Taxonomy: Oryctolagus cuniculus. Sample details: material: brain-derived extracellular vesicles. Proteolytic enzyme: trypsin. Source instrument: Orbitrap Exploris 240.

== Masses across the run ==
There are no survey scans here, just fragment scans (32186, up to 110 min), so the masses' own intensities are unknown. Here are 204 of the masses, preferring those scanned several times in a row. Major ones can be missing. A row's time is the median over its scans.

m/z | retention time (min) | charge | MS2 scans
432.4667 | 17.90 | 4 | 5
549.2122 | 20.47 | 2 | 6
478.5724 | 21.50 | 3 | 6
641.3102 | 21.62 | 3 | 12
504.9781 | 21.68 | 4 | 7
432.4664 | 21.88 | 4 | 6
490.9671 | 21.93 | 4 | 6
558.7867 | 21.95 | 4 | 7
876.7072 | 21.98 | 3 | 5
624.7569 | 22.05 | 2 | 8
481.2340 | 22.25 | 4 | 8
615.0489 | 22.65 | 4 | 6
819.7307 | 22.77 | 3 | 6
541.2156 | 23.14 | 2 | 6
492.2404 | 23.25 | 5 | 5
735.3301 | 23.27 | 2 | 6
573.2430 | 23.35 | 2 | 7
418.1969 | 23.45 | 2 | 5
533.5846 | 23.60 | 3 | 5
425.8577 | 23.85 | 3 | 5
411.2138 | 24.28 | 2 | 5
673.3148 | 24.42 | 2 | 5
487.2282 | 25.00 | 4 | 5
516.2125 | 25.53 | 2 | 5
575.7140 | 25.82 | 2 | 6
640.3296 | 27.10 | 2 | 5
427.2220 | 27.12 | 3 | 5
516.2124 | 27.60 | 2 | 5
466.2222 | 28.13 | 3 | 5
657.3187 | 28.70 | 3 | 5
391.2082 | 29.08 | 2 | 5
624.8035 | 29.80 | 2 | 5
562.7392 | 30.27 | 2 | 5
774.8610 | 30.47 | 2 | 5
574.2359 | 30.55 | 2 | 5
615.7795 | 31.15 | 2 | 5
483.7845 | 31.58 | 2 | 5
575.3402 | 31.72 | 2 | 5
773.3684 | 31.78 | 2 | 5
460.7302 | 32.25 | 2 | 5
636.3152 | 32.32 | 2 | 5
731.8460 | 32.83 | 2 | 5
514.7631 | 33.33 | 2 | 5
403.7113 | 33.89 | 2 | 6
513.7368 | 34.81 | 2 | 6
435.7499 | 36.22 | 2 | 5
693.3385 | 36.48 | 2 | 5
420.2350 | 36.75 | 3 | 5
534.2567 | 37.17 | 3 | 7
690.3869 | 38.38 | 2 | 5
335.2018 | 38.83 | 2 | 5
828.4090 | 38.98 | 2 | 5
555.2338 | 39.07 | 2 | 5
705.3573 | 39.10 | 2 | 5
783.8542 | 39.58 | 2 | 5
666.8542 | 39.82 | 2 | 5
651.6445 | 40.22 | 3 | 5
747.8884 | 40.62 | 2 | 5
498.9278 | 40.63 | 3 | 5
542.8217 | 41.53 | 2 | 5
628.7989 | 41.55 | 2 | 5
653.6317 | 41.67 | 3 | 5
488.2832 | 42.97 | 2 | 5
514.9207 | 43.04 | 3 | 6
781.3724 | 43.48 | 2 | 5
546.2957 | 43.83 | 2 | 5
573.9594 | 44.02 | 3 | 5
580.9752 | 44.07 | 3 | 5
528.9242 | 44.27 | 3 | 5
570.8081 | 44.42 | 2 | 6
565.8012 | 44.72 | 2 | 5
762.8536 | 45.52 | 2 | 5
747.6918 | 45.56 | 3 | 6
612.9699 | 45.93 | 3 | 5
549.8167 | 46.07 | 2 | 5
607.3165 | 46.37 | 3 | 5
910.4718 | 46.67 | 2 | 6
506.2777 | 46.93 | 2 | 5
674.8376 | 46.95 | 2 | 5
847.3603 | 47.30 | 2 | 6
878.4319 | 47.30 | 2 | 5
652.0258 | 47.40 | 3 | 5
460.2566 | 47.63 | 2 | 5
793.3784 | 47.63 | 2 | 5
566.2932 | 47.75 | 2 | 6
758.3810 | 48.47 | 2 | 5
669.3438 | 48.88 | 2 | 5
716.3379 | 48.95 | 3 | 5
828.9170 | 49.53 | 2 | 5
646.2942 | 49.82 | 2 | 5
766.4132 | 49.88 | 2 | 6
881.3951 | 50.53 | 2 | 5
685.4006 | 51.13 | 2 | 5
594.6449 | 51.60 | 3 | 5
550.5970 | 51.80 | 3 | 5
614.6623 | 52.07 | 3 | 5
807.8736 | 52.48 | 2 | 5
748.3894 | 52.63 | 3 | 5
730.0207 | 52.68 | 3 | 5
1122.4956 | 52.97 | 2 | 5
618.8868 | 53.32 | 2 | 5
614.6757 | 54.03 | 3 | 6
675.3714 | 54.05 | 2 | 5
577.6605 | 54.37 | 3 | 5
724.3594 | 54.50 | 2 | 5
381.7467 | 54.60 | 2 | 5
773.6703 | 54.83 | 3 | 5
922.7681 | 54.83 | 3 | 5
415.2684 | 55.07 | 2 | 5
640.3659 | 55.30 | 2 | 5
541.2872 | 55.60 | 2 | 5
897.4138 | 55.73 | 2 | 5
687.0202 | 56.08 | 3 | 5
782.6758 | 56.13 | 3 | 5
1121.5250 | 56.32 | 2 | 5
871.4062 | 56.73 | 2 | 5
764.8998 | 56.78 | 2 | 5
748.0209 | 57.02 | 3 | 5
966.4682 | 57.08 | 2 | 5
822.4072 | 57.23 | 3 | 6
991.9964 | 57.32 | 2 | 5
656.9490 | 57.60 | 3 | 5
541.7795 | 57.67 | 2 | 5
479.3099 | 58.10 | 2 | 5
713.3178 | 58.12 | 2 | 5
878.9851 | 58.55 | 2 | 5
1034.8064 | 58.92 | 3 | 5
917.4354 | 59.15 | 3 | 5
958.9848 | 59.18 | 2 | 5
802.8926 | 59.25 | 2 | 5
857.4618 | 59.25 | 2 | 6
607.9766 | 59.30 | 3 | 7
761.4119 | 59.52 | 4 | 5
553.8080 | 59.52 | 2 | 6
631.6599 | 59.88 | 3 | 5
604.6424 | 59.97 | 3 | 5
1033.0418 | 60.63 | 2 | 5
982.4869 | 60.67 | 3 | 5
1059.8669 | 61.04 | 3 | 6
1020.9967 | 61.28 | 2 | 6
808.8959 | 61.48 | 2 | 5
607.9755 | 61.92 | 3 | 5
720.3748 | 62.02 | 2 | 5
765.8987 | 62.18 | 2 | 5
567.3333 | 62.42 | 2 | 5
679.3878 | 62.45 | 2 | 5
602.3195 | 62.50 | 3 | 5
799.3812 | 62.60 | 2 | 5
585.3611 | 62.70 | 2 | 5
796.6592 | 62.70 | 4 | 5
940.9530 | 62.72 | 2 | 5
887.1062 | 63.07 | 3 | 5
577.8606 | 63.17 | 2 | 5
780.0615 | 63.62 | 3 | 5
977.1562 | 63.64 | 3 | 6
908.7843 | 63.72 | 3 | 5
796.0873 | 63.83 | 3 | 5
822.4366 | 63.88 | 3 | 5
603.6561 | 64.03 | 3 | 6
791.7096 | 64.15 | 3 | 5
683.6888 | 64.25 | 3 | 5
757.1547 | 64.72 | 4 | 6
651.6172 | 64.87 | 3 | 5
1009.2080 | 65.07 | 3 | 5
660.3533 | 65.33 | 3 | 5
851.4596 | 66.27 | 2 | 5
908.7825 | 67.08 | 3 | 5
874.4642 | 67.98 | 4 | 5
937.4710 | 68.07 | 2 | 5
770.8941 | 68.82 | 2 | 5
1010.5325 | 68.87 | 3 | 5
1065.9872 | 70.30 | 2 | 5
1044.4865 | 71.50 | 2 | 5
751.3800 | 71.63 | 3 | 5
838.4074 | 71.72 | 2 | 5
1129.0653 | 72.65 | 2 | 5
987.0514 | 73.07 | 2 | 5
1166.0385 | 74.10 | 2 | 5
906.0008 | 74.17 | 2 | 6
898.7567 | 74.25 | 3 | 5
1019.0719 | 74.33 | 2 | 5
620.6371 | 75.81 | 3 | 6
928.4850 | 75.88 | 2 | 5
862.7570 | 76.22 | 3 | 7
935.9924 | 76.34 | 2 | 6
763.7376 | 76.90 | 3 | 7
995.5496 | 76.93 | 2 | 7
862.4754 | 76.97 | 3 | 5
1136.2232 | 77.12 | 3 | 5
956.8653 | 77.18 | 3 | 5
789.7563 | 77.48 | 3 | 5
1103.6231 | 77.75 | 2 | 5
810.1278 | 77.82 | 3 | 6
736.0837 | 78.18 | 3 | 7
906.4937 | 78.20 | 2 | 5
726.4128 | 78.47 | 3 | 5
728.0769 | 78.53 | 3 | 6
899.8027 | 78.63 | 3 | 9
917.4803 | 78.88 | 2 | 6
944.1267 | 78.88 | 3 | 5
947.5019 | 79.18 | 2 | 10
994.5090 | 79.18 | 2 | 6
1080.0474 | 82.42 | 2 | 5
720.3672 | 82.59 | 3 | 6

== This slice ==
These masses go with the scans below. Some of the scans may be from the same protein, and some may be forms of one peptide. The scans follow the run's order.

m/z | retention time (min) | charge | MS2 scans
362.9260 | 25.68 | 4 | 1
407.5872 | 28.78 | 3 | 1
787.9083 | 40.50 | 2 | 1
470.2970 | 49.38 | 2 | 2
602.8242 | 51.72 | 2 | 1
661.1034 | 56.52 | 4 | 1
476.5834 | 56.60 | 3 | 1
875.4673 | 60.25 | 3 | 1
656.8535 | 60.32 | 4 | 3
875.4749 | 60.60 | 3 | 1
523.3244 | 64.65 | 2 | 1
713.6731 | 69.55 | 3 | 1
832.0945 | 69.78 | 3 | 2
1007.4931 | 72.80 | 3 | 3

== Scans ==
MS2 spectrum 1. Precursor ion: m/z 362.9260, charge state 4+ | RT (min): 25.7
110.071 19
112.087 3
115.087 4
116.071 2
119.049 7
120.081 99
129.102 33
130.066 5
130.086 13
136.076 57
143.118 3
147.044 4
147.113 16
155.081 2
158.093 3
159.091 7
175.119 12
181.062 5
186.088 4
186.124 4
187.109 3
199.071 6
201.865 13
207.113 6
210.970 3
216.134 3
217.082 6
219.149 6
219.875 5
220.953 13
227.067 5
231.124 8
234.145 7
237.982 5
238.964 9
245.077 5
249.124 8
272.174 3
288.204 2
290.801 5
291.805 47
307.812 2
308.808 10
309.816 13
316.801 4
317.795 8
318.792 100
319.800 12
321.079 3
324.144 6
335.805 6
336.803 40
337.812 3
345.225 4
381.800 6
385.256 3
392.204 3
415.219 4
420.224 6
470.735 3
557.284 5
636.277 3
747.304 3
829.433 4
Sequence: VFEDESGKHWSK
Est. probability: 90%
From: D-aminoacyl-tRNA deacylase (DTD1, G1T0D8)
Fragment assignments: immonium H (110.071) | immonium F (120.081) | y1-H2O (129.102) | y1-NH3 (130.086) | y1 (147.113) | immonium W (159.091) | y2-H2O (216.134) | a2 (219.149) | y2 (234.145) | y7^2 (415.219) | y3 (420.224) | y8-H2O^2 (470.735) | y4 (557.284) | y7 (829.433)

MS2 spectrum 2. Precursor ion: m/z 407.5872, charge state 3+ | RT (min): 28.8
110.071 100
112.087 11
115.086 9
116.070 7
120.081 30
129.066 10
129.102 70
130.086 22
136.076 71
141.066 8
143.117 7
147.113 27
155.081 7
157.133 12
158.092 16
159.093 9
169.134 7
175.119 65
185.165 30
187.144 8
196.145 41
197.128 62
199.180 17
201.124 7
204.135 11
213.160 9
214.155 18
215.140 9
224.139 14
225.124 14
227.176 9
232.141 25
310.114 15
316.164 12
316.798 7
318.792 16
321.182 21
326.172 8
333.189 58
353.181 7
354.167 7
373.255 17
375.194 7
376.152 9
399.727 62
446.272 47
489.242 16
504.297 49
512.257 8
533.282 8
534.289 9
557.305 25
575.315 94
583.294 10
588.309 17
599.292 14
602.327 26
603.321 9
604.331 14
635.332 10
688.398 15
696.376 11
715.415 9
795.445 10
Sequence: KALIVLAHAER
Est. probability: 99%
From: NAD(P)H dehydrogenase [quinone] 1 (NQO1, U3KNP2)
Fragment assignments: immonium H (110.071) | immonium R-NH3 (112.087) | y1-NH3 (158.092) | y1 (175.119) | y3 (375.194) | y4 (512.257) | y5 (583.294) | y6 (696.376) | y7 (795.445)

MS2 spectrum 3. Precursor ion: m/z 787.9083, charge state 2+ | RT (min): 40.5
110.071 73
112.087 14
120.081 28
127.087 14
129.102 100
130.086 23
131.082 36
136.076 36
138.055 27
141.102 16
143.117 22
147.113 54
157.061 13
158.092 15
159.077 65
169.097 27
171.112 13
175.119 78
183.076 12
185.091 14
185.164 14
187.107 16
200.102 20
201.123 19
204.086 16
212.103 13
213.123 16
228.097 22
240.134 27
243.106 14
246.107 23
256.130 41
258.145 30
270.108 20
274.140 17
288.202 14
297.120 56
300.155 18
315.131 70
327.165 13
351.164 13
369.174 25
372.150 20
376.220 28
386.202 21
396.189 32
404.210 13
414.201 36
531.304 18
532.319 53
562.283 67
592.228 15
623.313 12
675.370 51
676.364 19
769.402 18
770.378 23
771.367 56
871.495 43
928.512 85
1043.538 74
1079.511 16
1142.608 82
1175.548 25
Sequence: SASSVVDGPVLGETQK at M+1
Est. probability: 99%
From: NHL repeat-containing protein 2 (NHLRC2, G1SMT7)
Fragment assignments: y1-H2O (129.102) | y1-NH3 (130.086) | a2 (131.082) | y1 (147.113) | b2 (159.077) | b3-H2O (228.097) | b3 (246.107) | int. SSV-H2O (256.130) | y2-NH3 (258.145) | int. DGP (270.108) | int. SSV (274.140) | int. LGE (300.155) | b4-H2O (315.131) | y3 (376.220) | b5-H2O (414.201) | y5 (562.283) | y6 (675.370) | y8 (871.495) | y9 (928.512) | y10 (1043.538) | y11 (1142.608)

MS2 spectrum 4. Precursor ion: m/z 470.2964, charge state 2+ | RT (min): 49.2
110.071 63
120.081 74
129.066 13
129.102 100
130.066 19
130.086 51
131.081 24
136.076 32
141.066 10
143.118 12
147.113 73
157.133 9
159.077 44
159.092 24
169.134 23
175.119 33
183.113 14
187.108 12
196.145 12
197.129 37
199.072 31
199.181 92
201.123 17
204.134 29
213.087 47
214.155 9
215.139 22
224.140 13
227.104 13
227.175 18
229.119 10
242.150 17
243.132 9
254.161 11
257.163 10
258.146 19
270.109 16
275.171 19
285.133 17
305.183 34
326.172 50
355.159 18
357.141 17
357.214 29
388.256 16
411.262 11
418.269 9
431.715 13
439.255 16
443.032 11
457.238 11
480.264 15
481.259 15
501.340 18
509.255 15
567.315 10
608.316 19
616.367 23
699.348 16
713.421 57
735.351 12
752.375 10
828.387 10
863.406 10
Sequence: ILPDILQK
Est. probability: 50%
Competing matches: LLPDLIQK (prob. 50%)
The I/L forms fit the peaks equally well.
From: Aminopeptidase (NPEPPS, G1U2R2)
Fragment assignments, assuming the first: y1-H2O (129.102) | y1-NH3 (130.086) | y1 (147.113) | a2 (199.181) | b2 (227.175) | y2-H2O (257.163) | y2-NH3 (258.146) | y2 (275.171) | int. LPD (326.172) | y6^2 (357.214) | y3 (388.256) | a4 (411.262) | b4 (439.255) | y4 (501.340) | int. PDILQ (567.315) | y5 (616.367) | y6 (713.421)

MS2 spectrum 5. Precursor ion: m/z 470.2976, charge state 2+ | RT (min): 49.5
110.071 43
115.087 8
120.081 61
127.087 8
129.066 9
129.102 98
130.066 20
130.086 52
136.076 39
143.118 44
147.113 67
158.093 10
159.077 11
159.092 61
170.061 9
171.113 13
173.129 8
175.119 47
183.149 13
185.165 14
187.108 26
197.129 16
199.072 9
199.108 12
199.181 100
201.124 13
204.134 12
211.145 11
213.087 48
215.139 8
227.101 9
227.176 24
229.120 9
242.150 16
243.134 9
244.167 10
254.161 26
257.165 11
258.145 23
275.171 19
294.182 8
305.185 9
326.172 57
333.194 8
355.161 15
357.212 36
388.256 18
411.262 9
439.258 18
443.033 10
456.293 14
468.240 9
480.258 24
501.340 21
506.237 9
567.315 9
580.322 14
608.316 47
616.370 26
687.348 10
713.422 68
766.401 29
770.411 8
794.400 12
Sequence: ILPDILQK
Est. probability: 50%
Competing matches: LLPDLIQK (prob. 50%)
The I/L forms fit the peaks equally well.
From: Aminopeptidase (NPEPPS, G1U2R2)
Fragment assignments, assuming the first: y1-H2O (129.102) | y1-NH3 (130.086) | y1 (147.113) | a2 (199.181) | b2 (227.176) | y2-NH3 (258.145) | y2 (275.171) | int. LPD (326.172) | y6^2 (357.212) | y3 (388.256) | a4 (411.262) | b4 (439.258) | y4 (501.340) | int. PDILQ (567.315) | y5 (616.370) | y6 (713.422)

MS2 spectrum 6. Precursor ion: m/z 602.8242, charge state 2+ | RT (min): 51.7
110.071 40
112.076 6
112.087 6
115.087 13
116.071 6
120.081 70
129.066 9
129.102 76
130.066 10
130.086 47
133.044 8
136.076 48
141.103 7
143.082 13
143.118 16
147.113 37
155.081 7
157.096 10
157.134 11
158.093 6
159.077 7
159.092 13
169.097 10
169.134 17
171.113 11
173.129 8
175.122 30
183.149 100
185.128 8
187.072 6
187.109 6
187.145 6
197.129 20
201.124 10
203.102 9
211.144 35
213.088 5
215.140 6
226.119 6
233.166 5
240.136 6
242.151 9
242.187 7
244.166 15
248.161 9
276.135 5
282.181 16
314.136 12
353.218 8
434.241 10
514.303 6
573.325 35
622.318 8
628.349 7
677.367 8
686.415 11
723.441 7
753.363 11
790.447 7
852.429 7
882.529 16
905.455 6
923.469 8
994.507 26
Sequence: PIAAVMSTWTK
Est. probability: 99%
From: Aminopeptidase (NPEPPS, G1U2R2)
Fragment assignments: y1-H2O (129.102) | y1-NH3 (130.086) | y1 (147.113) | immonium W (159.092) | a2 (183.149) | b2 (211.144) | int. AAV (242.151) | y2 (248.161) | b3 (282.181) | b4 (353.218) | y3 (434.241) | y5 (622.318) | y6 (753.363) | y7 (852.429) | y8-H2O (905.455) | y8 (923.469) | y9 (994.507)

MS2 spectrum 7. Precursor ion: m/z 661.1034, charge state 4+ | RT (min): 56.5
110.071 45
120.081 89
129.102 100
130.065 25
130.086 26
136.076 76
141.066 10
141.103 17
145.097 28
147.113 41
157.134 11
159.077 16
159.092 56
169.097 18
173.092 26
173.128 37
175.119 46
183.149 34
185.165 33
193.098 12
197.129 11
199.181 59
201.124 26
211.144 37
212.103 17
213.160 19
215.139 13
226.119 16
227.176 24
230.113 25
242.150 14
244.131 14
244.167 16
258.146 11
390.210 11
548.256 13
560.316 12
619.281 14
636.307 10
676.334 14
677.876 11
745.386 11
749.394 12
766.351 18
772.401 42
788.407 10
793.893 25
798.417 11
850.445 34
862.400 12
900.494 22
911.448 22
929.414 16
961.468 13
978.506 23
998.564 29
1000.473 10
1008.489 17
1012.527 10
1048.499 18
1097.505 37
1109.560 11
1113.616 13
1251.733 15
Sequence: ILM(+15.99)DKPEMNVVLQNVKPDQWVK at M+1
Est. probability: 55%
Competing matches: ILMDKPEM(+15.99)NVVLQNVKPDQWVK at M+1 (prob. 30%)
Positional isomers that this scan does not fully resolve.
From: Aminopeptidase (NPEPPS, G1U2R2)
Fragment assignments, assuming the first: y1-H2O (129.102) | y1-NH3 (130.086) | y1 (147.113) | immonium W (159.092) | a2 (199.181) | b2 (227.176) | y4 (560.316) | y11^2 (677.876) | y6 (772.401) | y7 (900.494) | y17^2 (1012.527) | y9 (1113.616)

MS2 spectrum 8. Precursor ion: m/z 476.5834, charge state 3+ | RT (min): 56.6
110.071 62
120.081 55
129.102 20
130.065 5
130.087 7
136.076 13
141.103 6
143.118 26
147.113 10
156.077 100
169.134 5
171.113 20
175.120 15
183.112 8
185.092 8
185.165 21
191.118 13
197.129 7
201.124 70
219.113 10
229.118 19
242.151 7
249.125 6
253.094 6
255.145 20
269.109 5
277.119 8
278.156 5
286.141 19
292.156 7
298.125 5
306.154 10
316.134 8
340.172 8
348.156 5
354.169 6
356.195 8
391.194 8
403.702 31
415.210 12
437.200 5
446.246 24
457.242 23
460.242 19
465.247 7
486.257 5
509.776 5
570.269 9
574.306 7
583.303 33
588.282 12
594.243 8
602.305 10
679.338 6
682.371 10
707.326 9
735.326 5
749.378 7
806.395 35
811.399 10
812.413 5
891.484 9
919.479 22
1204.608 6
Sequence: DLGLAFEVPAHMK
Est. probability: 99%
From: ATP-dependent RNA helicase (DDX1, G1SS73)
Fragment assignments: immonium H (110.071) | immonium F (120.081) | y1-H2O (129.102) | y1-NH3 (130.087) | y1 (147.113) | a2 (201.124) | b2 (229.118) | int. GLA (242.151) | y2 (278.156) | b3 (286.141) | y5^2 (292.156) | int. PAH (306.154) | int. AFE (348.156) | y3 (415.210) | int. PAHM (437.200) | y4 (486.257) | y5 (583.303) | y6 (682.371)

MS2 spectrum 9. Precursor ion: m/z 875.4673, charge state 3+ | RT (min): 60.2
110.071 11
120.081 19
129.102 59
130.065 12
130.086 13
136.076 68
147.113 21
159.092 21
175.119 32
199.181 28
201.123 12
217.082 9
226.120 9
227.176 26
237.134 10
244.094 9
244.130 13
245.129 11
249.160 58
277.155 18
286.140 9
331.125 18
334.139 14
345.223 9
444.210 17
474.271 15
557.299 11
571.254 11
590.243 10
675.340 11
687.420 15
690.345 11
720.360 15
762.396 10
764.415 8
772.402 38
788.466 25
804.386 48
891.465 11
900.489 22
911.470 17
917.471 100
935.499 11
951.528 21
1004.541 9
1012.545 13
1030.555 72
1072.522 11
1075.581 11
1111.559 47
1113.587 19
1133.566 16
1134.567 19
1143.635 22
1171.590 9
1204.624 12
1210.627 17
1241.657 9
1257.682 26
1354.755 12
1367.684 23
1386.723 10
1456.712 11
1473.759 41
Sequence: ILMDKPEMNVVLQNVKPDQWVK
Est. probability: 99%
From: Aminopeptidase (NPEPPS, G1U2R2)
Fragment assignments: y1-H2O (129.102) | y1-NH3 (130.086) | y1 (147.113) | immonium W (159.092) | a2 (199.181) | b2 (227.176) | y9^2 (557.299) | y5 (675.340) | y6 (772.402) | y7 (900.489) | y17^2 (1012.545) | b9 (1072.522) | y9 (1113.587) | b10 (1171.590) | y10 (1241.657) | y11 (1354.755)
Likely also present: VHTVMTLEQQDMVC(+57.02)YTAQTLVR [z=3] - y1 (175.119) | b2 (237.134) | y6 (687.420) | y7 (788.466) | b8 (911.470) | y8 (951.528) | y9 (1111.559) | y10 (1210.627)

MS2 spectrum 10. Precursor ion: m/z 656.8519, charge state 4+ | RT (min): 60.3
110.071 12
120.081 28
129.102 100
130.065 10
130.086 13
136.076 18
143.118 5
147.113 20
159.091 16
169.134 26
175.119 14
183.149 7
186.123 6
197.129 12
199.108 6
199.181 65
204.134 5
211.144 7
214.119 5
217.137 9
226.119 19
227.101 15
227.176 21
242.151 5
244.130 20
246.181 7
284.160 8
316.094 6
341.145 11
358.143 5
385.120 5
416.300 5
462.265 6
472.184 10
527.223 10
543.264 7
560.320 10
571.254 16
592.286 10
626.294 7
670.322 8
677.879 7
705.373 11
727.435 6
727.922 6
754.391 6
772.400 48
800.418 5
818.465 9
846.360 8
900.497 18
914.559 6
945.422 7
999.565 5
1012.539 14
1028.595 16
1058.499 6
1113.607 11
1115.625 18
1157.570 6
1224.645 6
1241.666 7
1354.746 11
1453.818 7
The same neutral mass as scan 9, in a different charge state and at about the same time. Shared peaks include scan 9's b2, y1, y6, y7, y9, y10, y11 and y17^2.
Sequence: ILMDKPEMNVVLQNVKPDQWVK
Est. probability: 99%
From: Aminopeptidase (NPEPPS, G1U2R2)
Fragment assignments: y1-H2O (129.102) | y1-NH3 (130.086) | y1 (147.113) | immonium W (159.091) | a2 (199.181) | b2 (227.176) | y2 (246.181) | int. PDQ (341.145) | int. PEM (358.143) | int. PEMN (472.184) | int. PDQW (527.223) | y4 (560.320) | int. PEMNV (571.254) | int. PDQWV (626.294) | int. PEMNVV (670.322) | y11^2 (677.879) | y6-H2O (754.391) | y6 (772.400) | y7 (900.497) | y8 (999.565) | y17^2 (1012.539) | y9 (1113.607) | y10-NH3 (1224.645) | y10 (1241.666) | y11 (1354.746) | y12 (1453.818)

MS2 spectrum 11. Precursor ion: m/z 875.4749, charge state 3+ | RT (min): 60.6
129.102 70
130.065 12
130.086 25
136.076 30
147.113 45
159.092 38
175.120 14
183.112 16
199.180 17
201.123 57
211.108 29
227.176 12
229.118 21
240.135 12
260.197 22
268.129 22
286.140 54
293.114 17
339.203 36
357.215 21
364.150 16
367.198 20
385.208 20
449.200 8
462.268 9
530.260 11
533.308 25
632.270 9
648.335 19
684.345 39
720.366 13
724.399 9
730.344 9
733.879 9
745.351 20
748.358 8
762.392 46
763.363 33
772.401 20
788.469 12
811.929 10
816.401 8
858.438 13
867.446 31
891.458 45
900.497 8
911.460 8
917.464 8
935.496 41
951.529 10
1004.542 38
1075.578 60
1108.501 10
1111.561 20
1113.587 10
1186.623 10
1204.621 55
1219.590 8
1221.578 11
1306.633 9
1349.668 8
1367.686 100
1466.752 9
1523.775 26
Same precursor as scan 9 and at about the same time. The peaks in common include that scan's b2, y1, y6 and y7.
Sequence: ILMDKPEMNVVLQNVKPDQWVK
Est. probability: 60%
From: Aminopeptidase (NPEPPS, G1U2R2), if the peptide is right
Fragment assignments: y1-H2O (129.102) | y1-NH3 (130.086) | y1 (147.113) | immonium W (159.092) | a2 (199.180) | b2 (227.176) | y6 (772.401) | y7 (900.497)
Likely also present: EVGVYEALKDDSWLK [z=2] - b2 (229.118) | y2 (260.197) | b3 (286.140) | b4 (385.208) | y4 (533.308) | y5 (648.335) | b7 (748.358) | y6 (763.363) | y7 (891.458) | y8 (1004.542) | y9 (1075.578) | y10 (1204.621) | b11 (1219.590) | y11 (1367.686) | y12 (1466.752) | y13 (1523.775)

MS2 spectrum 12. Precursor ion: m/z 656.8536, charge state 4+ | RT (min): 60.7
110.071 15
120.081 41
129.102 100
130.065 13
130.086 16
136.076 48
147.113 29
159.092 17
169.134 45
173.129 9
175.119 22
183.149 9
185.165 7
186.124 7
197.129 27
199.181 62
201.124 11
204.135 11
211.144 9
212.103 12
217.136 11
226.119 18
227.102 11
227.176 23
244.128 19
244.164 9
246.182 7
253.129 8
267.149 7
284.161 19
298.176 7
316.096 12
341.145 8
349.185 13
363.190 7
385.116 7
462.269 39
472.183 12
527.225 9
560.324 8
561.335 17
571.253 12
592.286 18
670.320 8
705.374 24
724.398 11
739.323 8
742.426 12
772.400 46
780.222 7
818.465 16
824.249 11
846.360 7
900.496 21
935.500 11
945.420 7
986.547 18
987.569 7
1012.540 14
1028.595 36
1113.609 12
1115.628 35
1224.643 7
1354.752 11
The same neutral mass as scan 9, in a different charge state and at about the same time. The peaks in common include scan 9's b2, y1, y6, y7, y9, y11 and y17^2.
Sequence: ILMDKPEMNVVLQNVKPDQWVK
Est. probability: 90%
From: Aminopeptidase (NPEPPS, G1U2R2)
Fragment assignments: y1-H2O (129.102) | y1-NH3 (130.086) | y1 (147.113) | immonium W (159.092) | a2 (199.181) | b2 (227.176) | y2 (246.182) | int. PDQ (341.145) | int. PDQW (527.225) | y4 (560.324) | int. PEMNV (571.253) | y6 (772.400) | y7 (900.496) | y17^2 (1012.540) | y9 (1113.609) | y10-NH3 (1224.643) | y11 (1354.752)

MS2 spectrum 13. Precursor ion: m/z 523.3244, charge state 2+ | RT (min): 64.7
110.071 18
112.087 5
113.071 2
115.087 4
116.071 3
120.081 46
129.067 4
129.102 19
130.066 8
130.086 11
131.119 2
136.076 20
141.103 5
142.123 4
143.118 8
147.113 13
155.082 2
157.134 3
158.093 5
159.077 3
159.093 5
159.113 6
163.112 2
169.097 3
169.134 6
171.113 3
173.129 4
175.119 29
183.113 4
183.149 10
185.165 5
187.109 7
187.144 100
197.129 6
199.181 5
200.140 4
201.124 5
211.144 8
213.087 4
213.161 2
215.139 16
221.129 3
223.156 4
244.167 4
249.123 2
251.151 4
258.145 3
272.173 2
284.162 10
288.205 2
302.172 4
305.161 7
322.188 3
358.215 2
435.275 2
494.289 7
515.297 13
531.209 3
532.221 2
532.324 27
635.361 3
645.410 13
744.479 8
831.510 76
Sequence: TISVLPIFR
Est. probability: 99%
From: NHL repeat-containing protein 2 (NHLRC2, G1SMT7)
Fragment assignments: immonium R-NH3 (112.087) | immonium F (120.081) | y1-NH3 (158.093) | int. SV-CO (159.113) | int. SV-H2O (169.097) | int. IS-CO (173.129) | y1 (175.119) | int. IS-H2O (183.113) | int. LP-CO (183.149) | int. VL-CO (185.165) | int. SV (187.109) | a2 (187.144) | b2-H2O (197.129) | int. IS (201.124) | int. LP (211.144) | int. VL (213.161) | b2 (215.139) | b3-H2O (284.162) | b3 (302.172) | y2-NH3 (305.161) | y2 (322.188) | int. PIF (358.215) | y3 (435.275) | y4-NH3 (515.297) | y4 (532.324) | y5 (645.410) | y6 (744.479) | y7 (831.510)

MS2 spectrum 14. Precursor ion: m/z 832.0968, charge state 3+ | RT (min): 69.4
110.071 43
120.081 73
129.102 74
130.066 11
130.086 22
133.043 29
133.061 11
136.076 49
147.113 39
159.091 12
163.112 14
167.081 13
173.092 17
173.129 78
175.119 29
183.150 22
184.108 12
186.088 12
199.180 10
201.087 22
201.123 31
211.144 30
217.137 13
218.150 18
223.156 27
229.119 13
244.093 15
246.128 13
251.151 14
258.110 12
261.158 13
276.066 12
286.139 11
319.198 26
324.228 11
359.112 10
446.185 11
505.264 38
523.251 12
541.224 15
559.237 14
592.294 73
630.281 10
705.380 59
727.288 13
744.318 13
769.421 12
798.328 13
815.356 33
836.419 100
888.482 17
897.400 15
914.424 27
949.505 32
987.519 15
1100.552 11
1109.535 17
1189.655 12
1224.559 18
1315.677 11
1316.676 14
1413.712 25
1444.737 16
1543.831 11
Sequence: QMGFPLIYVEAEQVEDDRLLK at M+1
Est. probability: 60%
From: Aminopeptidase (NPEPPS, G1U2R2), if the peptide is right
Fragment assignments: immonium F (120.081) | y1-H2O (129.102) | y1-NH3 (130.086) | immonium Y (136.076) | y1 (147.113) | b4-H2O (446.185) | b7-H2O (769.421) | y7 (888.482) | y11 (1315.677) | y11 isotope (1316.676) | y12 (1444.737)

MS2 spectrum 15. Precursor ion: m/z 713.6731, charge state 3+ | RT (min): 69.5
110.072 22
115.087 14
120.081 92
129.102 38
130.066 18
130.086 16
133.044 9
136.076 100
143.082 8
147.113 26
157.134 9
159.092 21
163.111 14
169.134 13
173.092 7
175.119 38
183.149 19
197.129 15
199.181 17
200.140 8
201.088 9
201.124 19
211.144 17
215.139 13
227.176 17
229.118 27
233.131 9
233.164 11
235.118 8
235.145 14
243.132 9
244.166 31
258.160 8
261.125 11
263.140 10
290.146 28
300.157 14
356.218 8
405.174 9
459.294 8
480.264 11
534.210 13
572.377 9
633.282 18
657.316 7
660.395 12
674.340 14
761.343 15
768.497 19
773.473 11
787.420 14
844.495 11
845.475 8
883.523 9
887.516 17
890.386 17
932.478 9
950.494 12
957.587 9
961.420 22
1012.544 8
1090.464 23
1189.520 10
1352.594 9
Sequence: QMGFPLIYVEAEQVEDDR
Est. probability: 99%
From: Aminopeptidase (NPEPPS, G1U2R2)
Fragment assignments: immonium F (120.081) | immonium Y (136.076) | int. EA-CO (173.092) | y1 (175.119) | int. PL-CO (183.149) | int. LI-CO (199.181) | int. EA (201.088) | int. VE-CO (201.124) | int. PL (211.144) | int. LI (227.176) | int. VE (229.118) | int. YV-CO (235.145) | int. YV (263.140) | y2 (290.146) | int. VEA (300.157) | y3 (405.174) | y4 (534.210) | y5 (633.282) | b6-NH3 (657.316) | b6 (674.340) | y6 (761.343) | b7 (787.420) | y7 (890.386) | b8-H2O (932.478) | b8 (950.494) | y8 (961.420) | y9 (1090.464) | y10 (1189.520) | y11 (1352.594)
Likely also present: WVDQSSPVLLEDPVIGALAK [z=3] - y1 (147.113) | y5 (459.294) | y6 (572.377) | y8 (768.497) | y9 (883.523)

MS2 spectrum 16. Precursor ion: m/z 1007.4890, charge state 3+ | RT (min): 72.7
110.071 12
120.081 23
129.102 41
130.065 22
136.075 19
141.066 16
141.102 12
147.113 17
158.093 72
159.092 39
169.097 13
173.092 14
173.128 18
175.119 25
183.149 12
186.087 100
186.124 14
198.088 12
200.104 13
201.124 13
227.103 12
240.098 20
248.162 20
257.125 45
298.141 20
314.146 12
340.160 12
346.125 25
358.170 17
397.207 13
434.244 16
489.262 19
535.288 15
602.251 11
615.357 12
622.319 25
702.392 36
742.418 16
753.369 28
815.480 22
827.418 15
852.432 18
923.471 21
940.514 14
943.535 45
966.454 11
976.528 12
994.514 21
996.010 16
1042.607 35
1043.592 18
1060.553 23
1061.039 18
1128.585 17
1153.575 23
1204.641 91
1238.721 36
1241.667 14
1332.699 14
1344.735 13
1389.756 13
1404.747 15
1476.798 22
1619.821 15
Relative to scan 6, the neutral mass is about 1815.81 Da heavier. Shared peaks include that scan's y1, y2, y3, y5, y6, y7, y8 and y9.
Sequence: NAATEDLWESLENASGKPIAAVMSTWTK
Est. probability: 99%
From: Aminopeptidase (NPEPPS, G1U2R2)
Fragment assignments: y1-H2O (129.102) | y1 (147.113) | a2 (158.093) | immonium W (159.092) | int. AT (173.092) | int. SL-CO (173.128) | b2 (186.087) | int. GK (186.124) | int. SL (201.124) | b3-NH3 (240.098) | y2 (248.162) | b3 (257.125) | b4-H2O (340.160) | int. TED (346.125) | b4 (358.170) | y3 (434.244) | y4 (535.288) | b6 (602.251) | y5 (622.319) | y6 (753.369) | y7 (852.432) | y8 (923.471) | y9 (994.514) | y19^2 (996.010) | y20^2 (1060.553) | y21^2 (1153.575) | y11 (1204.641) | y13 (1389.756) | y14 (1476.798)

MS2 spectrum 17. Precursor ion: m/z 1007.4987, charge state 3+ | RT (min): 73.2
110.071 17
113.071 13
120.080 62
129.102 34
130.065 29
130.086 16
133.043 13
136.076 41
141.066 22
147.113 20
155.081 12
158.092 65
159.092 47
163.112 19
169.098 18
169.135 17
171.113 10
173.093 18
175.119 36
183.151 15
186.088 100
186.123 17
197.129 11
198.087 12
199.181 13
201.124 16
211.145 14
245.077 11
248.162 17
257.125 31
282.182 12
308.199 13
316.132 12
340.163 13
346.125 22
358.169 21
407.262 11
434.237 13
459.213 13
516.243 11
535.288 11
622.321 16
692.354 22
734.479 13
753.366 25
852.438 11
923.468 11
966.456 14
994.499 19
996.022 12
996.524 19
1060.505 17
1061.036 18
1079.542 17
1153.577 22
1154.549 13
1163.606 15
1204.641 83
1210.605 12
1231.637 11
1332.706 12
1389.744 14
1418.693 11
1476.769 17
Same precursor as scan 16 and at about the same time. Recurring here: that scan's y7, y8, y9, y11, y13, y14, y19^2 and y21^2.
Sequence: NAATEDLWESLENASGKPIAAVMSTWTK
Est. probability: 99%
From: Aminopeptidase (NPEPPS, G1U2R2)
Fragment assignments: y1-H2O (129.102) | y1-NH3 (130.086) | y1 (147.113) | int. AT-H2O (155.081) | a2 (158.092) | immonium W (159.092) | int. AV (171.113) | int. AT (173.093) | int. PI-CO (183.151) | b2 (186.088) | int. GK (186.123) | int. SL (201.124) | int. PI (211.145) | int. ED (245.077) | y2 (248.162) | b3 (257.125) | int. PIA (282.182) | int. WE (316.132) | b4-H2O (340.163) | int. TED (346.125) | b4 (358.169) | y3 (434.237) | int. TEDL (459.213) | int. LWES (516.243) | y4 (535.288) | y5 (622.321) | y6 (753.366) | y7 (852.438) | y8 (923.468) | y9 (994.499) | y19^2 (996.022) | y19^2 isotope (996.524) | y21^2 (1153.577) | y11 (1204.641) | y13 (1389.744) | y14 (1476.769)

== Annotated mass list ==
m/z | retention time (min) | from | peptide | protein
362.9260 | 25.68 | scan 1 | VFEDESGKHWSK | DTD1
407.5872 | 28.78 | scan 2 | KALIVLAHAER | NQO1
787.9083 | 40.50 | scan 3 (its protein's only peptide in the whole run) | SASSVVDGPVLGETQK at M+1 | NHLRC2 (rests on one peptide)
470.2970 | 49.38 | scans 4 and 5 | ILPDILQK (I or L uncertain) | NPEPPS
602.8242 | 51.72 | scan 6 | PIAAVMSTWTK | NPEPPS
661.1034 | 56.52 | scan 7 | ILM(+15.99)DKPEMNVVLQNVKPDQWVK at M+1 (site uncertain) | NPEPPS
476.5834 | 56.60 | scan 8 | DLGLAFEVPAHMK | DDX1
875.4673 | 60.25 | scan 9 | ILMDKPEMNVVLQNVKPDQWVK | NPEPPS
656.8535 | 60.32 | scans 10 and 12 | ILMDKPEMNVVLQNVKPDQWVK | NPEPPS
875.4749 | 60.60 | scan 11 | ILMDKPEMNVVLQNVKPDQWVK (uncertain) | NPEPPS, if the peptide is right
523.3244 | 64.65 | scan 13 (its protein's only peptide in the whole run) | TISVLPIFR | NHLRC2 (rests on one peptide)
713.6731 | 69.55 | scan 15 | QMGFPLIYVEAEQVEDDR | NPEPPS
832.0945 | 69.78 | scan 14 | QMGFPLIYVEAEQVEDDRLLK at M+1 (uncertain) | NPEPPS, if the peptide is right
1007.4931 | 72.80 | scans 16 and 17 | NAATEDLWESLENASGKPIAAVMSTWTK | NPEPPS

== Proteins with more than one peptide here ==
- Scans 3 and 13: 2 peptides of NHL repeat-containing protein 2 (NHLRC2, G1SMT7). These scans cover residues 554-578 of its 715 residues.
- Scans 4, 5, 6, 7, 9, 10, 12, 15, 16 and 17: 5 peptides of Aminopeptidase (NPEPPS, G1U2R2). These scans cover residues 474-519, 561-582 and 789-796 of its 921 residues. Scans 11 and 14 may belong here too.